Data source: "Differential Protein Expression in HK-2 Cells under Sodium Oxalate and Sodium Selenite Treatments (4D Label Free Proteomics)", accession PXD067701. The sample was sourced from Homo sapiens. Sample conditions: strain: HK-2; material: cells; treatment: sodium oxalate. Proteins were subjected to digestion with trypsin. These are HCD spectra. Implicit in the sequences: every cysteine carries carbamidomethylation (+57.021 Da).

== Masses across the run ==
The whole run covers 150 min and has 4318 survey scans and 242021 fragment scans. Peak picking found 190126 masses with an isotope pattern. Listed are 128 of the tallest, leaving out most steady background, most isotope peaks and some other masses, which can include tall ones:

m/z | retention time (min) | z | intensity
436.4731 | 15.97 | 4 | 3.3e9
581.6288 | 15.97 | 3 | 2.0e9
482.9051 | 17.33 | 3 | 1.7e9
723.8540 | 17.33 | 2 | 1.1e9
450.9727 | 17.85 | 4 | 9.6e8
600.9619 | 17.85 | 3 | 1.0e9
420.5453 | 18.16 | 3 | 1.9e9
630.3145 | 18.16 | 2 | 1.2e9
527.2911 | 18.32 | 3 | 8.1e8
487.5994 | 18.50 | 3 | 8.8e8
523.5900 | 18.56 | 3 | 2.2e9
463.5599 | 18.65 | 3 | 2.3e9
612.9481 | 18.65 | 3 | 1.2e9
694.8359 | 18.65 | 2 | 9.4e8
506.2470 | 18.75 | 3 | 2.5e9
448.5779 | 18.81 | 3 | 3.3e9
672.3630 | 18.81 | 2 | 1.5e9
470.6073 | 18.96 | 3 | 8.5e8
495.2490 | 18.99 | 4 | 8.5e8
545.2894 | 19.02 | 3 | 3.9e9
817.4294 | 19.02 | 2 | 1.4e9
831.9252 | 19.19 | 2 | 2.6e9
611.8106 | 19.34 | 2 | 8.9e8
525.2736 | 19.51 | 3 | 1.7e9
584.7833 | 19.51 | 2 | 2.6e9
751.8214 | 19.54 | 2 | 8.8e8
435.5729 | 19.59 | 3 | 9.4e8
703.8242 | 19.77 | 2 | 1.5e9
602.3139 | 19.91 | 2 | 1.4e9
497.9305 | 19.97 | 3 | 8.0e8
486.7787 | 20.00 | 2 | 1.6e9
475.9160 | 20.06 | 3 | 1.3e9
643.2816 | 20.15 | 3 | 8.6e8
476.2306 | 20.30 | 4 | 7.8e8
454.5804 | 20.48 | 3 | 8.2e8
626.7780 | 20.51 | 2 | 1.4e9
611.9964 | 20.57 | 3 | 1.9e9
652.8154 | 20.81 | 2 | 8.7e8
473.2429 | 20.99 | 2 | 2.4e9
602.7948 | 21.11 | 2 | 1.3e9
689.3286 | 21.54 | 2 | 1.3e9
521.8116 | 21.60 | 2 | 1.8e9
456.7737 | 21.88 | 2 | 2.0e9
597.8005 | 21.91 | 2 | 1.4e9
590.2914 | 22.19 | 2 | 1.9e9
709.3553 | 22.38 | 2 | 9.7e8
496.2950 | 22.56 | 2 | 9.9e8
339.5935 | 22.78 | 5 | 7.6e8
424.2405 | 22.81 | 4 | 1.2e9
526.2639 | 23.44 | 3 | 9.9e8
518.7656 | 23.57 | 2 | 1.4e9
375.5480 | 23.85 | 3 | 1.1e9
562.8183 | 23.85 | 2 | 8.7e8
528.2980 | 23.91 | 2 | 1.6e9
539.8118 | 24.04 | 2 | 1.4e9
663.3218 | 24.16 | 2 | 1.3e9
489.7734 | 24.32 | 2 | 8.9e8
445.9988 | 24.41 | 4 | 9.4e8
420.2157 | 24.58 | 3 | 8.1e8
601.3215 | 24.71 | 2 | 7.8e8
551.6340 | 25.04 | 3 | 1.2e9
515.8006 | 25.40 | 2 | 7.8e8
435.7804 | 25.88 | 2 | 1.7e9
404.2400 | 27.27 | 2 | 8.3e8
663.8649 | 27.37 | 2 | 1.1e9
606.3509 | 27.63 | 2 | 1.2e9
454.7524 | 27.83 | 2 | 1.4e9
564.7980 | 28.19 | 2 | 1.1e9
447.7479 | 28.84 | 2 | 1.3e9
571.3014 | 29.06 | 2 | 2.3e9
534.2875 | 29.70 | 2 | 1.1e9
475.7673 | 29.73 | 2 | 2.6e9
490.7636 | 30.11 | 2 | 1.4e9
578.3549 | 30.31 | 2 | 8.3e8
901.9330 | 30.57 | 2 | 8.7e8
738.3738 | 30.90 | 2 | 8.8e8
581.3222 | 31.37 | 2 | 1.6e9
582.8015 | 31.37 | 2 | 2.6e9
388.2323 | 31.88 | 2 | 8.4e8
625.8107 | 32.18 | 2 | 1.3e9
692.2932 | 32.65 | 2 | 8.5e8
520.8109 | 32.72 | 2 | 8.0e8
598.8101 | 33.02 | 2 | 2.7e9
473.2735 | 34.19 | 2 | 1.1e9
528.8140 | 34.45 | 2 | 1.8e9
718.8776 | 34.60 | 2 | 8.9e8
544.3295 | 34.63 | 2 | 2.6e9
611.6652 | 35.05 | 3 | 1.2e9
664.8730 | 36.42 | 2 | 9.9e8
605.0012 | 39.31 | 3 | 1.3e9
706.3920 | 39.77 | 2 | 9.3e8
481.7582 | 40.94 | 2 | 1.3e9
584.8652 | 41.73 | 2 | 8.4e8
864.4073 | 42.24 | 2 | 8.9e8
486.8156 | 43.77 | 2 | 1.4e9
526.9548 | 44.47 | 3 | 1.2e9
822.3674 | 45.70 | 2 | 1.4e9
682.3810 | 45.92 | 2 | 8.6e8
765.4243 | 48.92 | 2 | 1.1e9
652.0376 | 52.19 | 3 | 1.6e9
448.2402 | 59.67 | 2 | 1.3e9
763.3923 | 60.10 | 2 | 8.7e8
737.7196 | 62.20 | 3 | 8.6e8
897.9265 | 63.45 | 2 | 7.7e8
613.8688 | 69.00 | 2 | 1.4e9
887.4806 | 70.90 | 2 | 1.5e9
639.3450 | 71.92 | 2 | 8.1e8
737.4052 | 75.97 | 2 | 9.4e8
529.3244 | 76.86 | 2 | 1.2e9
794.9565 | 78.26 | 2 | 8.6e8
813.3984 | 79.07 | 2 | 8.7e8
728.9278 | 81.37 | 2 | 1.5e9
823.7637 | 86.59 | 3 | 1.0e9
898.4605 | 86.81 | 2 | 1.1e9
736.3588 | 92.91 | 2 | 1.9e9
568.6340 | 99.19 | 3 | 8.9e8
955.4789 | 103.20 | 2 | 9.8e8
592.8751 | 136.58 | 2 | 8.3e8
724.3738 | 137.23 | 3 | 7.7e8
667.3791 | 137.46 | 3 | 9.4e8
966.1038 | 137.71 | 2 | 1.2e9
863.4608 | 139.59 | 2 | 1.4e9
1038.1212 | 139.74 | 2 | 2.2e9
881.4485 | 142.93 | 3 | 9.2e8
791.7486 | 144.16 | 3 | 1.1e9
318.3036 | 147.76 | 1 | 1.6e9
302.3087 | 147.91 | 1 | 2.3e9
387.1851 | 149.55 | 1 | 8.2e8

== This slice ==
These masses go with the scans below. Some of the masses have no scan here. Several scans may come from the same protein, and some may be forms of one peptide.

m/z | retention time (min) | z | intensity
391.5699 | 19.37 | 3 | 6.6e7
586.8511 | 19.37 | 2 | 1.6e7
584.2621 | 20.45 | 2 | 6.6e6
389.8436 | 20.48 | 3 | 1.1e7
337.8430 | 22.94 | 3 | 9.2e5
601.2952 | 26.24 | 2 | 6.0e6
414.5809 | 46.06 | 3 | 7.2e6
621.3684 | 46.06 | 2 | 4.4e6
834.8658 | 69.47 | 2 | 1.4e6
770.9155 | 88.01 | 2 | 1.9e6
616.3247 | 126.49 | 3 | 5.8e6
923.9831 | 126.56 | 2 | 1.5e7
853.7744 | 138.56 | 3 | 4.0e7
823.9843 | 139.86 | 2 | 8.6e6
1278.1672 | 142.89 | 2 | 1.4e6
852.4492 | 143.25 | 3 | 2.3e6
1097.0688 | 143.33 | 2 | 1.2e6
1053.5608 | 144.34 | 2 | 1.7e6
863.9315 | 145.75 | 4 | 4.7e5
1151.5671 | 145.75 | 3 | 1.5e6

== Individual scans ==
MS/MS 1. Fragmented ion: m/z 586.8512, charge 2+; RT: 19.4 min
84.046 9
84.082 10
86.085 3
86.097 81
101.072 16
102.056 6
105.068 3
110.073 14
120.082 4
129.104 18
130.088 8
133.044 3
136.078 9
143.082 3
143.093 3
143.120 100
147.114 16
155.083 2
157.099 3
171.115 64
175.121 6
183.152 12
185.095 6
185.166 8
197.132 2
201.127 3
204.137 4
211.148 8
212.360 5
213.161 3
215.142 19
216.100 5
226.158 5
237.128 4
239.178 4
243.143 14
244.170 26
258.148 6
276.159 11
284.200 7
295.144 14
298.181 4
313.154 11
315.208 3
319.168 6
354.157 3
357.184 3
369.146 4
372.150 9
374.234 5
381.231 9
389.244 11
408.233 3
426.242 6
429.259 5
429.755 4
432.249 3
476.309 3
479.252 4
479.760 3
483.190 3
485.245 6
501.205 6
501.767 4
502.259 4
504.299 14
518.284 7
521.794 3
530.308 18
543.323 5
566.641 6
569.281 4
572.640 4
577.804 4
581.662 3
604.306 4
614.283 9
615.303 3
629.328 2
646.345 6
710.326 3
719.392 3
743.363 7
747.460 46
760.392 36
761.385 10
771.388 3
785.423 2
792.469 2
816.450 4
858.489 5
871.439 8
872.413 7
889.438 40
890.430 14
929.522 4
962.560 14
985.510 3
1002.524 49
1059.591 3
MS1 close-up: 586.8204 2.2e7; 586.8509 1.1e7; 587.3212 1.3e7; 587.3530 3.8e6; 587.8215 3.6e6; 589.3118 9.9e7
Identified fragments:
- y1, 147.114
- y2, 244.170
- y3, 381.231
- y7, 747.460
- y7^2+, 374.234
- y9, 962.560
- y10, 1059.591
- y10^2+, 530.308
- b2, 211.148
- b3, 298.181
- b4, 426.242
- b8, 792.469
- b9, 929.522
- y1-H2O, 129.104
- y1-NH3, 130.088
- y2-H2O, 226.158
- y8-NH3, 858.489
- y8-NH3^2+, 429.755
- y10-NH3^2+, 521.794
- b4-H2O, 408.233
- a2, 183.152
- PSQ-H2O internal, 295.144
- PSQ internal, 313.154
- PGLVH internal, 504.299
- imm Q-NH3, 84.046
- imm K-NH3, 84.082
- imm L/I, 86.097
- imm Q, 101.072
- imm H, 110.073
Best match: LPSQPGLVHPK
ID confidence: very strong, 99%

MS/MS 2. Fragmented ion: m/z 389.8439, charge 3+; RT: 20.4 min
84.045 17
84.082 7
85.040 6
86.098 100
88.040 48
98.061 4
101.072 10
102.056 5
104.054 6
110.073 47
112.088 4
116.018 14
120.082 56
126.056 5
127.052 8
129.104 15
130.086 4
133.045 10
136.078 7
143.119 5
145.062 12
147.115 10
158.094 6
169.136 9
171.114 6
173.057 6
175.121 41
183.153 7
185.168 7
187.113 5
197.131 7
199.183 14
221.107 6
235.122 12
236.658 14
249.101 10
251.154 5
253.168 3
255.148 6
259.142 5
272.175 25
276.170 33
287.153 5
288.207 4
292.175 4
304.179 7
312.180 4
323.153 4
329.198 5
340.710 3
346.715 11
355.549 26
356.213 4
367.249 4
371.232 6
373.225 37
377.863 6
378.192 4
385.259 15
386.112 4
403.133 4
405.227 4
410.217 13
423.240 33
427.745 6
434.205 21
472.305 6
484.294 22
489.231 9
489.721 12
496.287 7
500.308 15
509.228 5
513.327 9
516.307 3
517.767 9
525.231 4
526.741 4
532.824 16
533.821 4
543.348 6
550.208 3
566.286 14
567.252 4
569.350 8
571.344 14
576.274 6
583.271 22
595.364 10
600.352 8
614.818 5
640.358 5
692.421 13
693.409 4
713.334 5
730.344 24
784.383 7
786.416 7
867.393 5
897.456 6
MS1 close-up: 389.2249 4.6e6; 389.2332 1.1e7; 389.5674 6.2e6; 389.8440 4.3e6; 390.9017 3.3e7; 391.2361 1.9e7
Identified fragments:
- y1, 175.121
- y2, 276.170
- y3, 423.240
- y4, 583.271
- y5, 730.344
- y6, 867.393
- y6^2+, 434.205
- y8^2+, 526.741
- b2, 173.057
- y1-NH3, 158.094
- y2-NH3, 259.142
- y3-H2O, 405.227
- y7-H2O^2+, 489.231
- y7-NH3^2+, 489.721
- a1, 88.040
- a2, 145.062
- GQH internal, 323.153
- imm Q-NH3, 84.045
- imm Q, 101.072
- imm H, 110.073
- imm R-NH3, 112.088
- imm F, 120.082
- imm C(cam), 133.045
Best match: DGQHFCFTR
ID confidence: very strong, 99%

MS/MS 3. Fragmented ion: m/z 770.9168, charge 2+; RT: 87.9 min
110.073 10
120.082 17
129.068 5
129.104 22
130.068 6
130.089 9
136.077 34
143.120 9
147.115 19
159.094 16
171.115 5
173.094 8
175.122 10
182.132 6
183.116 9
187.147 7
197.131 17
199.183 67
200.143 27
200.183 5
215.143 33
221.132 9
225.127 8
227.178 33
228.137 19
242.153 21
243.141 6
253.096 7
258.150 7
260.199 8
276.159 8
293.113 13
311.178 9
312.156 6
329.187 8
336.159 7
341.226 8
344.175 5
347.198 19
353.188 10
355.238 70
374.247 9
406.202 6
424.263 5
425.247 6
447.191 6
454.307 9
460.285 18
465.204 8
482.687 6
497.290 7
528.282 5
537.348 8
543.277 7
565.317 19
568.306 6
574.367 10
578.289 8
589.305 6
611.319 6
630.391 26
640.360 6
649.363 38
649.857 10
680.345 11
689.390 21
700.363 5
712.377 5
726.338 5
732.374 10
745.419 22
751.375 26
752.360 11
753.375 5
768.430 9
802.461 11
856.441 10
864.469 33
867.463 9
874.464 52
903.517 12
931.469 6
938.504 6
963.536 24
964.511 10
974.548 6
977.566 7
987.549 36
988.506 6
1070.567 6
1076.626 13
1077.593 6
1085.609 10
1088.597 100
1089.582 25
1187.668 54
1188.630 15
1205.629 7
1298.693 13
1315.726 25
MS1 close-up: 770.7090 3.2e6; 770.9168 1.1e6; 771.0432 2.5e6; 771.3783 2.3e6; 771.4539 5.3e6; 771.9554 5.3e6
Identified fragments:
- y1, 175.122
- y5, 565.317
- y6, 680.345
- y7, 751.375
- y8, 864.469
- y9, 963.536
- y10, 1076.626
- b2, 173.094
- b3, 336.159
- b4, 465.204
- b5, 578.289
- y11-H2O, 1187.668
- y11-NH3, 1188.630
- b4-H2O, 447.191
- imm F, 120.082
- imm Y, 136.077
Best match: TAYELVLADGSFVR
ID confidence: very strong, 99%

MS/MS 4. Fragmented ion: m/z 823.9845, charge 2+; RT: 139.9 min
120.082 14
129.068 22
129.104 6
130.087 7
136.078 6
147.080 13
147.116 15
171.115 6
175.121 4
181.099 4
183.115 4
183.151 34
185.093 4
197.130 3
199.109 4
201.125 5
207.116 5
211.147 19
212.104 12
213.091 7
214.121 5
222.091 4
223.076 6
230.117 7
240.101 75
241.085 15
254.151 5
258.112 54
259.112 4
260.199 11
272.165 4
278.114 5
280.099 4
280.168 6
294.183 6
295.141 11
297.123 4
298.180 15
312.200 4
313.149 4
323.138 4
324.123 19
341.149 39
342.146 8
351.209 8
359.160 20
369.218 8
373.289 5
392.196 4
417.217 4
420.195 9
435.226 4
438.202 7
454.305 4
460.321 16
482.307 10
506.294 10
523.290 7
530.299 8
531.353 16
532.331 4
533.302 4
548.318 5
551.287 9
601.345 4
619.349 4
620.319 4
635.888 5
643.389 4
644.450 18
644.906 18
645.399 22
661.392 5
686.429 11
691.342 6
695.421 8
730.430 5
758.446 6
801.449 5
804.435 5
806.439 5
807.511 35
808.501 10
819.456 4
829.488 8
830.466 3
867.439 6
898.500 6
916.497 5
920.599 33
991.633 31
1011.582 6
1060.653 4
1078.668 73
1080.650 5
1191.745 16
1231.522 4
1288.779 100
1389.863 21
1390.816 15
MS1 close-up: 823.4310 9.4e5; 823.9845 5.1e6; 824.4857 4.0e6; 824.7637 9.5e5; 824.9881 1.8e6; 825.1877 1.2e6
Identified fragments:
- y1, 147.116
- y2, 260.199
- y3, 373.289
- y4, 460.321
- y5, 531.353
- y6, 644.450
- y7, 807.511
- y8, 920.599
- y9, 991.633
- y10, 1078.668
- y11, 1191.745
- y12, 1288.779
- y12^2+, 644.906
- y13, 1389.863
- y13^2+, 695.421
- b2, 258.112
- b3, 359.160
- y1-H2O, 129.104
- y1-NH3, 130.087
- y10-H2O, 1060.653
- y12-H2O^2+, 635.888
- y13-H2O^2+, 686.429
- b2-H2O, 240.101
- b2-NH3, 241.085
- b3-H2O, 341.149
- b4-H2O, 438.202
- b5-H2O, 551.287
- a2, 230.117
- TP-CO internal, 171.115
- TP-H2O internal, 181.099
- LS-H2O internal, 183.115
- PL-CO internal, 183.151
- TP internal, 199.109
- LS internal, 201.125
- PL internal, 211.147
- LSA-H2O internal, 254.151
- LSA internal, 272.165
- PLS-H2O internal, 280.168
- PLS internal, 298.180
- PLSA internal, 369.218
- SALY internal, 435.226
- PLSAL internal, 482.307
- imm Y, 136.078
Best match: EQTPLSALYLASLIK
ID confidence: very strong, 99%

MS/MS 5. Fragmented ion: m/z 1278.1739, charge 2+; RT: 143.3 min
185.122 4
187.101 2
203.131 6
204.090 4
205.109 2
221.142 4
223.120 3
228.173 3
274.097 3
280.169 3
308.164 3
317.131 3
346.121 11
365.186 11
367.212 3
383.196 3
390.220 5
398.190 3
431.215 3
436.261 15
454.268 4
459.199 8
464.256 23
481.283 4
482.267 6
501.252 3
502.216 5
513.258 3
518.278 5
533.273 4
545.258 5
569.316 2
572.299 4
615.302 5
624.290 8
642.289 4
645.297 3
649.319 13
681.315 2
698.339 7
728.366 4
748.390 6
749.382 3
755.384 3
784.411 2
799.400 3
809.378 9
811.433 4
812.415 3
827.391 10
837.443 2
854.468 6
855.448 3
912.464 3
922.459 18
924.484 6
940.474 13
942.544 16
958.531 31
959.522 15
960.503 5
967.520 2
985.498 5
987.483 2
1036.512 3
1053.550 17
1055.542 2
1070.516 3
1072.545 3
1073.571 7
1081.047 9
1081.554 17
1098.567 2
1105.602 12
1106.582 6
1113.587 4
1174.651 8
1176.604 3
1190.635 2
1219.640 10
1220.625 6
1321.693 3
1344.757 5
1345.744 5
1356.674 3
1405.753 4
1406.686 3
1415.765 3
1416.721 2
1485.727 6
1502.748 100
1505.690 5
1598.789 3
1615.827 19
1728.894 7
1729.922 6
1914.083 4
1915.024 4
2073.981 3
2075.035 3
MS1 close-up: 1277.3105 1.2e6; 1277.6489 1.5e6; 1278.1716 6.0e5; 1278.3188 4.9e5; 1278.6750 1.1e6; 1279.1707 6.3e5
Identified fragments:
- y3, 390.220
- y4, 518.278
- y5, 649.319
- y6, 748.390
- y8, 958.531
- y9, 1105.602
- y10, 1219.640
- b4, 383.196
- b5, 482.267
- b6, 642.289
- b8, 827.391
- b9, 940.474
- b10, 1053.550
- y4-NH3, 501.252
- y12-NH3, 1485.727
- b3-H2O, 308.164
- b4-H2O, 365.186
- b5-H2O, 464.256
- b6-H2O, 624.290
- b7-H2O, 681.315
- b8-H2O, 809.378
- b9-H2O, 922.459
- b10-NH3, 1036.512
- a5, 454.268
- a9, 912.464
- GVC internal, 317.131
- CGQ internal, 346.121
- PWN internal, 398.190
- PVGVC internal, 513.258
- PWNF internal, 545.258
- PLVMQ internal, 569.316
Best match: EPVGVCGQIIPWNFPLVMQGWK
ID confidence: very strong, 99%

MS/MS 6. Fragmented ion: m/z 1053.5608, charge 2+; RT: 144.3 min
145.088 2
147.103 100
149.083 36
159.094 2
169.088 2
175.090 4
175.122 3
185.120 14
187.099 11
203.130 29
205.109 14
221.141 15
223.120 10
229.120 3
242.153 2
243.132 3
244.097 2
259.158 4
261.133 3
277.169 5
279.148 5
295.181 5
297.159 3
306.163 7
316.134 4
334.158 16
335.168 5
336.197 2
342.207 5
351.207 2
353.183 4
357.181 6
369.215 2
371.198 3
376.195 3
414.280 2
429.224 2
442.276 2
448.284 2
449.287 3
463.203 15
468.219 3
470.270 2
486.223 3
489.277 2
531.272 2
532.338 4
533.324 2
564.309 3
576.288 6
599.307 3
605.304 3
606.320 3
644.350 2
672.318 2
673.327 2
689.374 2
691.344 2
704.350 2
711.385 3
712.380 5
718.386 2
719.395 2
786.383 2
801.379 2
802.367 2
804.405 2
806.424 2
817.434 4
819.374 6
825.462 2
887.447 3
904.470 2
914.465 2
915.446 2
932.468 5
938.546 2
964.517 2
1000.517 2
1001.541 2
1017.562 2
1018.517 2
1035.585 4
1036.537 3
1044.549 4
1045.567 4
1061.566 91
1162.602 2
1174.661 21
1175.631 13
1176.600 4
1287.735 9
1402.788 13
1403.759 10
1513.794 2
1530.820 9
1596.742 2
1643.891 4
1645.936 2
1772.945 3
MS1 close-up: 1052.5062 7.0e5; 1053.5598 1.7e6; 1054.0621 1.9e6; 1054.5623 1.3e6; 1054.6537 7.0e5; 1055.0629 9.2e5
Identified fragments:
- y1, 175.122
- y4, 532.338
- y7, 817.434
- y8, 964.517
- y9, 1061.566
- y10, 1174.661
- y11, 1287.735
- y12, 1402.788
- y13, 1530.820
- y14, 1643.891
- y15, 1772.945
- b2, 334.158
- b3, 463.203
- b4, 576.288
- b5, 704.350
- b6, 819.374
- b7, 932.468
- b8, 1045.567
- y13-NH3, 1513.794
- b6-H2O, 801.379
- b7-H2O, 914.465
- b7-NH3, 915.446
- a2, 306.163
- a7, 904.470
- parent-H2O^2+, 1044.549
- DII internal, 342.207
- LQD internal, 357.181
- ELQ internal, 371.198
- ELQD internal, 486.223
- imm W, 159.094
Best match: FWELQDIIPFGNNPIFR
ID confidence: very strong, 99%

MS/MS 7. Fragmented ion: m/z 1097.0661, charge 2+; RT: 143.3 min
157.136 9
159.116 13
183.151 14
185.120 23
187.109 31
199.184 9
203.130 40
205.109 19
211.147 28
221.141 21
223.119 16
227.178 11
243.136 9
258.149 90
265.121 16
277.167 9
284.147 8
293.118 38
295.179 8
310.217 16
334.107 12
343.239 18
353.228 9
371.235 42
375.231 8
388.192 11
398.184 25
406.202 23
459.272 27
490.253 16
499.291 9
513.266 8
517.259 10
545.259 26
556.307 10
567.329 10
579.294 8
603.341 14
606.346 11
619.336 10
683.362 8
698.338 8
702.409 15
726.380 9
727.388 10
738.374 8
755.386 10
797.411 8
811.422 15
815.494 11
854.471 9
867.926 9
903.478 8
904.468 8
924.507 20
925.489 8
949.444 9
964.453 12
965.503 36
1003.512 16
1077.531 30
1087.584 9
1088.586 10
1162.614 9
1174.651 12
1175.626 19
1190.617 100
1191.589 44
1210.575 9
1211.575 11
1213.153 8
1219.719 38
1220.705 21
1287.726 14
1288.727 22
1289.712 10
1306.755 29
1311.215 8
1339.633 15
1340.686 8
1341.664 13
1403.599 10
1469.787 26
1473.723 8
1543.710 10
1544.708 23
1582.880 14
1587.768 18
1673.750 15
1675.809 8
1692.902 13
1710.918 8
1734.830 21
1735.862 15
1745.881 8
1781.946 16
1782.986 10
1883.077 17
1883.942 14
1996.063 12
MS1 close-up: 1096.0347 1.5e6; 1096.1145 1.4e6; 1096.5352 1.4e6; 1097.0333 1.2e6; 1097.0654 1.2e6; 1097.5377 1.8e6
Identified fragments:
- y4, 459.272
- y8, 1003.512
- b10, 1077.531
- b11, 1190.617
- b13, 1473.723
- b14, 1587.768
- b15, 1734.830
- b15^2+, 867.926
- y11-NH3, 1340.686
- a11, 1162.614
Best match: HEPVGVCGQIIPWNFPLVM
ID confidence: very weak, 30%
Alternative assignments: anything else [moderate, 70%]

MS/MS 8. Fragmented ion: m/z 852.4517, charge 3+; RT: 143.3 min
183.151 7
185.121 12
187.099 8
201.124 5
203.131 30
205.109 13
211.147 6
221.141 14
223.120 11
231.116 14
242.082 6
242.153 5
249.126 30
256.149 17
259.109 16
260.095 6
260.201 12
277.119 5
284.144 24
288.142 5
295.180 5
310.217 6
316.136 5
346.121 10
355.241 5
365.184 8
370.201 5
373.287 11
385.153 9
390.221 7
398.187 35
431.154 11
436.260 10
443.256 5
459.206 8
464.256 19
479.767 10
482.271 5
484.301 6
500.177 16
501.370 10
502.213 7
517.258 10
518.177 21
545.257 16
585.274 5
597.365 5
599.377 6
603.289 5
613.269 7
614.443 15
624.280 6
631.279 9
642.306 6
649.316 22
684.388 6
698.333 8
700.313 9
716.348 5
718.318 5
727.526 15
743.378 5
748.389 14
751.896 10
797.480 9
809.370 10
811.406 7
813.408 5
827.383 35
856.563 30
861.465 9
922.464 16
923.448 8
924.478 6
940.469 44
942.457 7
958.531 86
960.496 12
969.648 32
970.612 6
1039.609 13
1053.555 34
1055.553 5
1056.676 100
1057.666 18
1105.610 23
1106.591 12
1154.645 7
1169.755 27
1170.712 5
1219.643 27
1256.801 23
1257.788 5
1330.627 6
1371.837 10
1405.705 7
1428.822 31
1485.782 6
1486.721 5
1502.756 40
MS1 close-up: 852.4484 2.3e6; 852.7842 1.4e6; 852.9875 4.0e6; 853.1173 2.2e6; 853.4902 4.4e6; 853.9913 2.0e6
Same neutral mass as scan 5, at another charge and at about the same time. Shared peaks include that scan's b9, b10, y3, y5, y6, y8, y9 and y10.
Identified fragments:
- y3, 390.221
- y5, 649.316
- y6, 748.389
- y7, 861.465
- y8, 958.531
- y8^2+, 479.767
- y9, 1105.610
- y10, 1219.643
- y11, 1405.705
- y12, 1502.756
- y12^2+, 751.896
- b5, 482.271
- b6, 642.306
- b8, 827.383
- b9, 940.469
- b10, 1053.555
- y3-NH3^2+, 187.099
- y12-NH3^2+, 743.378
- b4-H2O, 365.184
- b5-H2O, 464.256
- b6-H2O, 624.280
- b8-H2O, 809.370
- b9-H2O, 922.464
- b9-NH3, 923.448
- PLV internal, 310.217
- CGQ internal, 346.121
- PWN internal, 398.187
- CGQI internal, 459.206
- PWNF internal, 545.257
Best match: EPVGVCGQIIPWNFPLVMQGWK
ID confidence: strong, 90%

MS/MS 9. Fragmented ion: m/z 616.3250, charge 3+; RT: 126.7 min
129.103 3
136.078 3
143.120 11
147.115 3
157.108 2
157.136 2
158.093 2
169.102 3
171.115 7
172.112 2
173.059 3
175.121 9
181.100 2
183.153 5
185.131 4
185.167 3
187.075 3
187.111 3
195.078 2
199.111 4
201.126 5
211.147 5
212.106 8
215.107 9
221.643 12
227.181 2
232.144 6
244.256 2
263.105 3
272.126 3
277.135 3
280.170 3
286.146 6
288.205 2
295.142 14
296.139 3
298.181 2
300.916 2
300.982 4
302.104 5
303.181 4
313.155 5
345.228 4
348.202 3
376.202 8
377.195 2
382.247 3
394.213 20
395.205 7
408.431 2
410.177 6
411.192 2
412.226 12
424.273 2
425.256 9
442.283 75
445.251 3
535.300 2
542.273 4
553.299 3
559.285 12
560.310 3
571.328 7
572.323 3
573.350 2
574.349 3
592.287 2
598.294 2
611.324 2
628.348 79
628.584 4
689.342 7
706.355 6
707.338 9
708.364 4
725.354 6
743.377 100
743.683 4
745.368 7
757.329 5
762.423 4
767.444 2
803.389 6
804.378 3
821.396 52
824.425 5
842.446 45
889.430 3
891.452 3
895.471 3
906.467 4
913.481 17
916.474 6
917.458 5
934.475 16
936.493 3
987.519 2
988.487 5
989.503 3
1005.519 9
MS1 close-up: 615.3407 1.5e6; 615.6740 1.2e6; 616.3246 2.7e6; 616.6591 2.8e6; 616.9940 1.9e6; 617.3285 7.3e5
Identified fragments:
- y1, 175.121
- y2, 232.144
- y3, 345.228
- y4, 442.283
- y4^2+, 221.643
- y5, 571.328
- y6, 628.348
- y7, 743.377
- y8, 842.446
- y9, 913.481
- b2, 212.106
- b3, 313.155
- b4, 412.226
- b6, 706.355
- b7, 821.396
- b8, 934.475
- b9, 1005.519
- y1-NH3, 158.093
- y4-H2O, 424.273
- y4-NH3, 425.256
- y6-NH3, 611.324
- y8-H2O, 824.425
- y9-H2O, 895.471
- b2-NH3, 195.078
- b3-H2O, 295.142
- b4-H2O, 394.213
- b5-NH3, 542.273
- b6-NH3, 689.342
- b7-H2O, 803.389
- b8-H2O, 916.474
- b8-NH3, 917.458
- b9-H2O, 987.519
- b9-NH3, 988.487
- AV-CO internal, 143.120
- IA-CO internal, 157.136
- AV internal, 171.115
- DG internal, 173.059
- PT-H2O internal, 181.100
- PL-CO internal, 183.153
- IA internal, 185.131
- GE internal, 187.075
- VD-CO internal, 187.111
- PT internal, 199.111
- TV internal, 201.126
- PL internal, 211.147
- VD internal, 215.107
- FD internal, 263.105
- VDG internal, 272.126
- PTV-H2O internal, 280.170
- AVD internal, 286.146
- PTV internal, 298.181
- DGE internal, 302.104
- FFD internal, 410.177
- PTVF internal, 445.251
Best match: NPTVFFDIAVDGEPLGR
ID confidence: very strong, 99%

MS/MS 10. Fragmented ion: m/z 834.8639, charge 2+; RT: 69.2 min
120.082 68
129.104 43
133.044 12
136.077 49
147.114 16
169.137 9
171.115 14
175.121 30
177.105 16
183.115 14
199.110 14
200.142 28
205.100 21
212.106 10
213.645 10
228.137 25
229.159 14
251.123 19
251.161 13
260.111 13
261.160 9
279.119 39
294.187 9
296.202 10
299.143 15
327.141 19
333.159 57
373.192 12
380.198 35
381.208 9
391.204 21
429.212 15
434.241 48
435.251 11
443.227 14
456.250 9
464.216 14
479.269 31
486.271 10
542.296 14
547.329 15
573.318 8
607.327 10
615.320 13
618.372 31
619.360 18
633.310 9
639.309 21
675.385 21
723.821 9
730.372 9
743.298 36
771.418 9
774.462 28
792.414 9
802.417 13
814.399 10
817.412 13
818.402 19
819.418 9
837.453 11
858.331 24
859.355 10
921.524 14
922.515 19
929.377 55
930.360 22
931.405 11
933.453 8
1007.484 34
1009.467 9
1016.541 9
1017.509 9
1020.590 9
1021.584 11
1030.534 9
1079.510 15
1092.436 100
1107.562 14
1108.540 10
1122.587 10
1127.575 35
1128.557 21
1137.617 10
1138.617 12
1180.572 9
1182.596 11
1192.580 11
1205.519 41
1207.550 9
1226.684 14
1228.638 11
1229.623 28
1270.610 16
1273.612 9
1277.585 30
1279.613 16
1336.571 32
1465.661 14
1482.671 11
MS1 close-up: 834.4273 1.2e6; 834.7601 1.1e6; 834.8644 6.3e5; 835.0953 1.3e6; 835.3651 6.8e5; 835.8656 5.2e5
Identified fragments:
- y1, 175.121
- y5, 743.298
- y6, 858.331
- y7, 929.377
- y8, 1092.436
- y9, 1205.519
- y10, 1336.571
- b2, 205.100
- b3, 333.159
- a2, 177.105
- QML internal, 373.192
- imm F, 120.082
- imm C(cam), 133.044
- imm Y, 136.077
Best match: GFQMLYADCYMNR
ID confidence: very strong, 99%

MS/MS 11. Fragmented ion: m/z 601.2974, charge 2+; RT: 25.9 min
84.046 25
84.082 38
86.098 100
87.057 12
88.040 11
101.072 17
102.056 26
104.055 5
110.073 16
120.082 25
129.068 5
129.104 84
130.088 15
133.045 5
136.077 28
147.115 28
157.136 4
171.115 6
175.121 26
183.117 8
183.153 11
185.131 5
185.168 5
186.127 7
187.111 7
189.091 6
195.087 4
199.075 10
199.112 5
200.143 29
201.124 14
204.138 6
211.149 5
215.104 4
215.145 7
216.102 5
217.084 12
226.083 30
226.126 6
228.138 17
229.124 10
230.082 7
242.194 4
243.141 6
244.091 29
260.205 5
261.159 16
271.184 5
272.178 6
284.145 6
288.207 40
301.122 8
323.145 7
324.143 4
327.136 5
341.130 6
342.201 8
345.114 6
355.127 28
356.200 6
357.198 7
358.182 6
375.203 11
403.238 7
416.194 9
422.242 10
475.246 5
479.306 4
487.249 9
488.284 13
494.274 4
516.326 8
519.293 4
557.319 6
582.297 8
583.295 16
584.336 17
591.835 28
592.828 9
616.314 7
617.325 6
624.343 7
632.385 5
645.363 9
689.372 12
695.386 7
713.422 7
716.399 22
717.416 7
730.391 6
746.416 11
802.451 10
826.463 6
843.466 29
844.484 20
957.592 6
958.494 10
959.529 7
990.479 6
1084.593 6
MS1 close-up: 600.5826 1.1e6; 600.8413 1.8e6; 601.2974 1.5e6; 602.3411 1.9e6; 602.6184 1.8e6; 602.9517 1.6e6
Identified fragments:
- y1, 175.121
- y2, 288.207
- y3, 403.238
- y4, 516.326
- y5, 645.363
- y6, 746.416
- y7, 843.466
- y7^2+, 422.242
- y8, 958.494
- y2-NH3, 271.184
- b2-H2O, 226.083
- a1, 102.056
- a2, 216.102
- NDP internal, 327.136
- imm E-H2O, 84.046
- imm L/I, 86.098
- imm N, 87.057
- imm D, 88.040
Best match: ENDPTELDLR
ID confidence: very strong, 99%

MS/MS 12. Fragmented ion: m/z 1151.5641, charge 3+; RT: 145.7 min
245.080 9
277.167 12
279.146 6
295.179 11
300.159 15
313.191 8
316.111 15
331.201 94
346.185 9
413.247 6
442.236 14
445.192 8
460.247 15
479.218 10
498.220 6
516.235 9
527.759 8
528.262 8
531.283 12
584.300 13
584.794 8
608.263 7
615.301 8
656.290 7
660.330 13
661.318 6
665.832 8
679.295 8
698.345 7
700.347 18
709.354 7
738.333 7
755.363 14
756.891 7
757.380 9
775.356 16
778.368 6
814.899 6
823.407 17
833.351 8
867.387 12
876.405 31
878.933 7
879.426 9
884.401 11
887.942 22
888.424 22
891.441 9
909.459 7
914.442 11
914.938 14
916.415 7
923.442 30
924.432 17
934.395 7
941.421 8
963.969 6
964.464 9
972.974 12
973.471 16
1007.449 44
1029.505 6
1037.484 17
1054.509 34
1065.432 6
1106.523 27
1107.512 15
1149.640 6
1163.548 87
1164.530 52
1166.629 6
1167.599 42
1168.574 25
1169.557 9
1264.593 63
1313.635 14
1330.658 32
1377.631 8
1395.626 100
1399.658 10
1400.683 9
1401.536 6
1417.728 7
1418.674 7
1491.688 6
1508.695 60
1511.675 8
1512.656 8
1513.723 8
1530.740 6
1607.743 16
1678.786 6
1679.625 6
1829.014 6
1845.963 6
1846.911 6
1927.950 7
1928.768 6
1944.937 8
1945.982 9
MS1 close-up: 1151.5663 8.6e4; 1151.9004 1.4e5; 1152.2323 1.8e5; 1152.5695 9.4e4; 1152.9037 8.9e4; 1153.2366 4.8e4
Identified fragments:
- y3, 331.201
- y4, 460.247
- y5, 531.283
- y6, 660.330
- y7, 775.356
- y8, 876.405
- y9, 1007.449
- y10, 1106.523
- y11, 1163.548
- y12, 1264.593
- y13, 1395.626
- y14, 1508.695
- y16, 1678.786
- b5, 656.290
- b6, 755.363
- b7, 884.401
- b8, 941.421
- b9, 1054.509
- b9^2+, 527.759
- b10, 1167.599
- b10^2+, 584.300
- b11, 1330.658
- b11^2+, 665.832
- b12^2+, 709.354
- b14^2+, 823.407
- b15^2+, 887.942
- b16^2+, 923.442
- b17, 1944.937
- b17^2+, 972.974
- b18^2+, 1029.505
- y3-H2O, 313.191
- y4-H2O, 442.236
- y13-H2O, 1377.631
- y14-NH3, 1491.688
- b6-NH3, 738.333
- b7-NH3, 867.387
- b9-NH3, 1037.484
- b11-NH3, 1313.635
- b12-H2O, 1399.658
- b12-NH3, 1400.683
- b12-H2O^2+, 700.347
- b13-NH3, 1513.723
- b13-H2O^2+, 756.891
- b13-NH3^2+, 757.380
- b14-NH3^2+, 814.899
- b15-H2O^2+, 878.933
- b15-NH3^2+, 879.426
- b16-H2O^2+, 914.442
- b16-NH3^2+, 914.938
- b17-NH3, 1927.950
- b17-H2O^2+, 963.969
- b17-NH3^2+, 964.464
- DE internal, 245.080
- EGL internal, 300.159
- IMT internal, 346.185
- EGLL internal, 413.247
- YSLD internal, 479.218
- b9^2+ iso1, 528.262
- b17^2+ iso1, 973.471
Best match: QENHFVEGLLYSLDEAVIMTGVMTDEAEPSK
ID confidence: very strong, 99%

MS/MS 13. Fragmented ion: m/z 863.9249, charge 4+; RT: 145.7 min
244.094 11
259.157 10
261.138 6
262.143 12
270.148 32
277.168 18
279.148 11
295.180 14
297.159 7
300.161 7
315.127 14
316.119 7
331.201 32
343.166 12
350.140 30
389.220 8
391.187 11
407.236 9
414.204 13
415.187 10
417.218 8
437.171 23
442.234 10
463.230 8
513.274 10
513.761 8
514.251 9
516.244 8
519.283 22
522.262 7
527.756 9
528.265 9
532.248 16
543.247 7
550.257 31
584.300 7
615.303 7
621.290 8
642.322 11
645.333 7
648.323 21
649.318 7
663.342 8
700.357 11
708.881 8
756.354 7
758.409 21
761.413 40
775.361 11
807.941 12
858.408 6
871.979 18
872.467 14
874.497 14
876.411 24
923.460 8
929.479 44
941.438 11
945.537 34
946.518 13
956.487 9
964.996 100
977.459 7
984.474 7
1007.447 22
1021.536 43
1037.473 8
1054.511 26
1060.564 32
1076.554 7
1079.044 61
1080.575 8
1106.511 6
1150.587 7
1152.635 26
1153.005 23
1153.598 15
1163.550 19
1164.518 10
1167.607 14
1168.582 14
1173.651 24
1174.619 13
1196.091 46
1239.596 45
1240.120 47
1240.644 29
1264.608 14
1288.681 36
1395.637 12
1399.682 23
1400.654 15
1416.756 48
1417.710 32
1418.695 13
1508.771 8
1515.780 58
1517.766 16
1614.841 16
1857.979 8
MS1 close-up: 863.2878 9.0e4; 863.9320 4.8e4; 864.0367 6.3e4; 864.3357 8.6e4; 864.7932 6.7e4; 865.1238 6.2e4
The same neutral mass as scan 12, in a different charge state and at about the same time. The peaks in common include that scan's y3, y7, y8, y9, y10, y11, y12 and y13.
Identified fragments:
- y3, 331.201
- y7, 775.361
- y8, 876.411
- y9, 1007.447
- y10, 1106.511
- y11, 1163.550
- y12, 1264.608
- y13, 1395.637
- b8, 941.438
- b9, 1054.511
- b9^2+, 527.756
- b10, 1167.607
- b10^2+, 584.300
- b12, 1417.710
- b16^2+, 923.460
- y4-H2O, 442.234
- y5-H2O, 513.274
- y5-NH3, 514.251
- y6-H2O, 642.322
- y8-H2O, 858.408
- b9-NH3, 1037.473
- b10-NH3, 1150.587
- b12-H2O, 1399.682
- b12-NH3, 1400.654
- b12-H2O^2+, 700.357
Best match: QENHFVEGLLYSLDEAVIMTGVMTDEAEPSK
ID confidence: strong, 90%

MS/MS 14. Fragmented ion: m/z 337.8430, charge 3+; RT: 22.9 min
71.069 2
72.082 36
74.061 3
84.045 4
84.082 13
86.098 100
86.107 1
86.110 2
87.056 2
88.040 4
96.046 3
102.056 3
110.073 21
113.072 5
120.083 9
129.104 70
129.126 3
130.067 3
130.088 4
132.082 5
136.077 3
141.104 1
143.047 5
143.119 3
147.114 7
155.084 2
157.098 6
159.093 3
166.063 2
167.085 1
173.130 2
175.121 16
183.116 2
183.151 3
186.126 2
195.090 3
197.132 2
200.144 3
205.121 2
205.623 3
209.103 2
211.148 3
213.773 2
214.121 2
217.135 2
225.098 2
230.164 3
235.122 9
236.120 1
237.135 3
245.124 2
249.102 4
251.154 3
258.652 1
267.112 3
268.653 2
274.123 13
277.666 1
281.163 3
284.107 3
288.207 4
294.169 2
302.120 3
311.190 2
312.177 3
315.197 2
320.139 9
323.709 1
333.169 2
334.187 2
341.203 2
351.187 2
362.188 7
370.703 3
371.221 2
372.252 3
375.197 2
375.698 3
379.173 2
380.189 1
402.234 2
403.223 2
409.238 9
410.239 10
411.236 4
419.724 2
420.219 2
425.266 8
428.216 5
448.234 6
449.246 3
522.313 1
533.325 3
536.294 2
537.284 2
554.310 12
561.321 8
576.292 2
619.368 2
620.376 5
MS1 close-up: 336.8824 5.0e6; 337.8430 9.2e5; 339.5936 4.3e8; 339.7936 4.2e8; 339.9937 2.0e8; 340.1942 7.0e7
Identified fragments:
- y1, 175.121
- y2, 288.207
- y3, 425.266
- y4, 554.310
- y5^2+, 370.703
- y6^2+, 428.216
- b2, 157.098
- y4-H2O, 536.294
- y4-NH3, 537.284
- y4-H2O^2+, 268.653
- y5-NH3^2+, 362.188
- a2, 129.104
- EH-H2O internal, 249.102
- HI internal, 251.154
- EH internal, 267.112
- DW-CO internal, 274.123
- DW internal, 302.120
- imm V, 72.082
- imm E-H2O, 84.045
- imm L/I, 86.098
- imm D, 88.040
- imm E, 102.056
- imm H, 110.073
- imm W, 159.093
Best match: GVDWEHIR
ID confidence: strong, 85%
Alternative assignments: anything else [very weak, 15%]

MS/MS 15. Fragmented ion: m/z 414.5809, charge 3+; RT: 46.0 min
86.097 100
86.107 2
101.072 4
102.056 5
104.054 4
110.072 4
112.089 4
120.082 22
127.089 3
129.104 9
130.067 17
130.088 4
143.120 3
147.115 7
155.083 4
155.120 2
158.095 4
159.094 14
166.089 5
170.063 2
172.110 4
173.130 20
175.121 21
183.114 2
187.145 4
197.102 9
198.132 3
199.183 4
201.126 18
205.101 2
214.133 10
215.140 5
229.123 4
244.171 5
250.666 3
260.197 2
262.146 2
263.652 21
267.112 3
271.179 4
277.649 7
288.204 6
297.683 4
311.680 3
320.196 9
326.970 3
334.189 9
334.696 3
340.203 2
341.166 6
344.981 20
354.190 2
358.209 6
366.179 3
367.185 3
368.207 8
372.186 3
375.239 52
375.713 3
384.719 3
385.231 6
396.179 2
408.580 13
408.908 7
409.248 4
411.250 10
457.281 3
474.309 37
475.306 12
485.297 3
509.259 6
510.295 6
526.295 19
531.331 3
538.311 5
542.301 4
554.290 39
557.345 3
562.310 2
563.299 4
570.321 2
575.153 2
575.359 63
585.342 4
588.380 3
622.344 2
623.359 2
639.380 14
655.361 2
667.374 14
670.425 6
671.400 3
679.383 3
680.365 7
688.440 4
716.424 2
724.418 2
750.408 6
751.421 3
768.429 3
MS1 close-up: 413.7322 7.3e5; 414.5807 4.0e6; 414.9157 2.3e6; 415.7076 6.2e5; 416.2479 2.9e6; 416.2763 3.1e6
Identified fragments:
- y1, 175.121
- y2, 288.204
- y3, 375.239
- y4, 474.309
- y5, 575.359
- y6, 688.440
- b2, 214.133
- b4, 368.207
- b5, 554.290
- b5^2+, 277.649
- b6, 667.374
- b6^2+, 334.189
- b7, 768.429
- b7^2+, 384.719
- y1-NH3, 158.095
- y2-NH3, 271.179
- y3-NH3, 358.209
- y4-NH3, 457.281
- y5-H2O, 557.345
- y6-H2O, 670.425
- b7-H2O, 750.408
- b7-H2O^2+, 375.713
- a5, 526.295
- a6, 639.380
- parent-H2O^3+, 408.580
- parent-NH3^3+, 408.908
- PG-CO internal, 127.089
- PG internal, 155.083
- TV-CO internal, 173.130
- TV-H2O internal, 183.114
- LT-CO internal, 187.145
- TV internal, 201.126
- LT internal, 215.140
- PGW internal, 341.166
- imm L/I, 86.097
- imm R-NH3, 112.089
- imm W, 159.094
Best match: GRPGWLTVSLR
ID confidence: very strong, 99%

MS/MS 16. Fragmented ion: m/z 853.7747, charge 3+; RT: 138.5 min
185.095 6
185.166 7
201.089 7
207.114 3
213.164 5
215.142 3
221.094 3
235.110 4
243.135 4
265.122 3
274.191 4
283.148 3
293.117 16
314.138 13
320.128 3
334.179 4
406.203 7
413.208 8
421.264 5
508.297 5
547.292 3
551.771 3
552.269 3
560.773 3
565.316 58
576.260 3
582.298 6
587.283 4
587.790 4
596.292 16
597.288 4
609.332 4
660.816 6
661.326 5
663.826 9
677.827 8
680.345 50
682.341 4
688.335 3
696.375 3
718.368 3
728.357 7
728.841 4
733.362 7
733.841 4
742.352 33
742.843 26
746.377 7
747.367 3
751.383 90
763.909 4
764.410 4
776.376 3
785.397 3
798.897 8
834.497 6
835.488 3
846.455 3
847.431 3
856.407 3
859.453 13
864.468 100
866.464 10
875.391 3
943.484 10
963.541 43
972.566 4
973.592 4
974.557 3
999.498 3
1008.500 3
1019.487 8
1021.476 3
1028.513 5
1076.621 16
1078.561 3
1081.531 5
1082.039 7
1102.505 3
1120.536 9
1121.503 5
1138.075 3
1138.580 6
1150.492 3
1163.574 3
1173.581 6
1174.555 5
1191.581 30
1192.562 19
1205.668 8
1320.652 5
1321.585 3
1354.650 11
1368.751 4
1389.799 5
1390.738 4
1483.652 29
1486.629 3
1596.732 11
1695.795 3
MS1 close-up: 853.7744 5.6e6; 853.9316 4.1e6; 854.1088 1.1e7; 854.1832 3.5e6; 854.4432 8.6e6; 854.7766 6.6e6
Relative to scan 3, this peptide measures about 1018.48 Da heavier. The peaks in common include that scan's y5, y6, y7, y8, y9 and y10. Shifted by that mass: that scan's b2 to 1191.581 (b10 here), b3 to 1354.650 (b11 here).
Identified fragments:
- y2, 274.191
- y3, 421.264
- y4, 508.297
- y5, 565.316
- y6, 680.345
- y7, 751.383
- y8, 864.468
- y9, 963.541
- y10, 1076.621
- y11, 1205.668
- y12, 1368.751
- b2, 221.094
- b3, 334.179
- b6, 746.377
- b7, 859.453
- b8, 1019.487
- b9, 1120.536
- b9^2+, 560.773
- b10, 1191.581
- b10^2+, 596.292
- b11, 1354.650
- b11^2+, 677.827
- b12^2+, 742.352
- b13^2+, 798.897
- y7-H2O, 733.362
- y8-H2O, 846.455
- y8-NH3, 847.431
- b6-H2O, 728.357
- b9-H2O^2+, 551.771
- b9-NH3^2+, 552.269
- b10-H2O, 1173.581
- b10-NH3, 1174.555
- b10-H2O^2+, 587.283
- b12-NH3^2+, 733.841
- a10, 1163.574
- LV-CO internal, 185.166
- AY-CO internal, 207.114
- LV internal, 213.164
- EL-CO internal, 215.142
- AY internal, 235.110
- EL internal, 243.135
- YE-CO internal, 265.122
- YE internal, 293.117
- YEL internal, 406.203
Best match: YGLFQHICTAYELVLADGSFVR
ID confidence: very strong, 99%

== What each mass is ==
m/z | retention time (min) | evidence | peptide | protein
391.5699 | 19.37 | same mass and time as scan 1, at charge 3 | LPSQPGLVHPK | DHCR24
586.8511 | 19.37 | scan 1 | LPSQPGLVHPK | DHCR24
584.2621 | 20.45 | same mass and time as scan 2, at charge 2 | DGQHFCFTR | ALDH1B1
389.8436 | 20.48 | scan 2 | DGQHFCFTR | ALDH1B1
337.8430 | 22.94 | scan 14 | GVDWEHIR | STK38 (or a close relative)
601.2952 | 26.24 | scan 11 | ENDPTELDLR | NEDD4 (or a close relative)
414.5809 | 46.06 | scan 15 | GRPGWLTVSLR | DHCR24
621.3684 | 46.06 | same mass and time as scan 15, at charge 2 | GRPGWLTVSLR | DHCR24
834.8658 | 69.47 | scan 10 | GFQMLYADCYMNR | DHCR24
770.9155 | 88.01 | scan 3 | TAYELVLADGSFVR | DHCR24
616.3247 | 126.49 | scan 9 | NPTVFFDIAVDGEPLGR | PPIA
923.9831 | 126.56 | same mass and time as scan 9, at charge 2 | NPTVFFDIAVDGEPLGR | PPIA
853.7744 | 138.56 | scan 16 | YGLFQHICTAYELVLADGSFVR | DHCR24
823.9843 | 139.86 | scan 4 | EQTPLSALYLASLIK | ALDH1B1
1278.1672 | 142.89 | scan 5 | EPVGVCGQIIPWNFPLVMQGWK | ALDH1B1
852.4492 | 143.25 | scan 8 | EPVGVCGQIIPWNFPLVMQGWK | ALDH1B1
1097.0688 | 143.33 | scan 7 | HEPVGVCGQIIPWNFPLVM (only a guess) | ALDH1B1, if the peptide is right
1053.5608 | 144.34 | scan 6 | FWELQDIIPFGNNPIFR | DHCR24
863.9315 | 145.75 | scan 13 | QENHFVEGLLYSLDEAVIMTGVMTDEAEPSK | DHCR24
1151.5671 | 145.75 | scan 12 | QENHFVEGLLYSLDEAVIMTGVMTDEAEPSK | DHCR24

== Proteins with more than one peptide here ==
- Scans 1, 3, 6, 10, 12, 13, 15 and 16: 7 peptides of Delta(24)-sterol reductase (DHCR24, Q15392). These scans cover residues 93-103, 180-201, 262-292, 336-352, 417-427 and 466-478 of its 516 residues.
- Scans 2, 4, 5 and 8: 3 peptides of Aldehyde dehydrogenase X, mitochondrial (ALDH1B1, P30837). These scans cover residues 164-172, 174-195 and 212-226 of its 517 residues. Scan 7 may belong here too.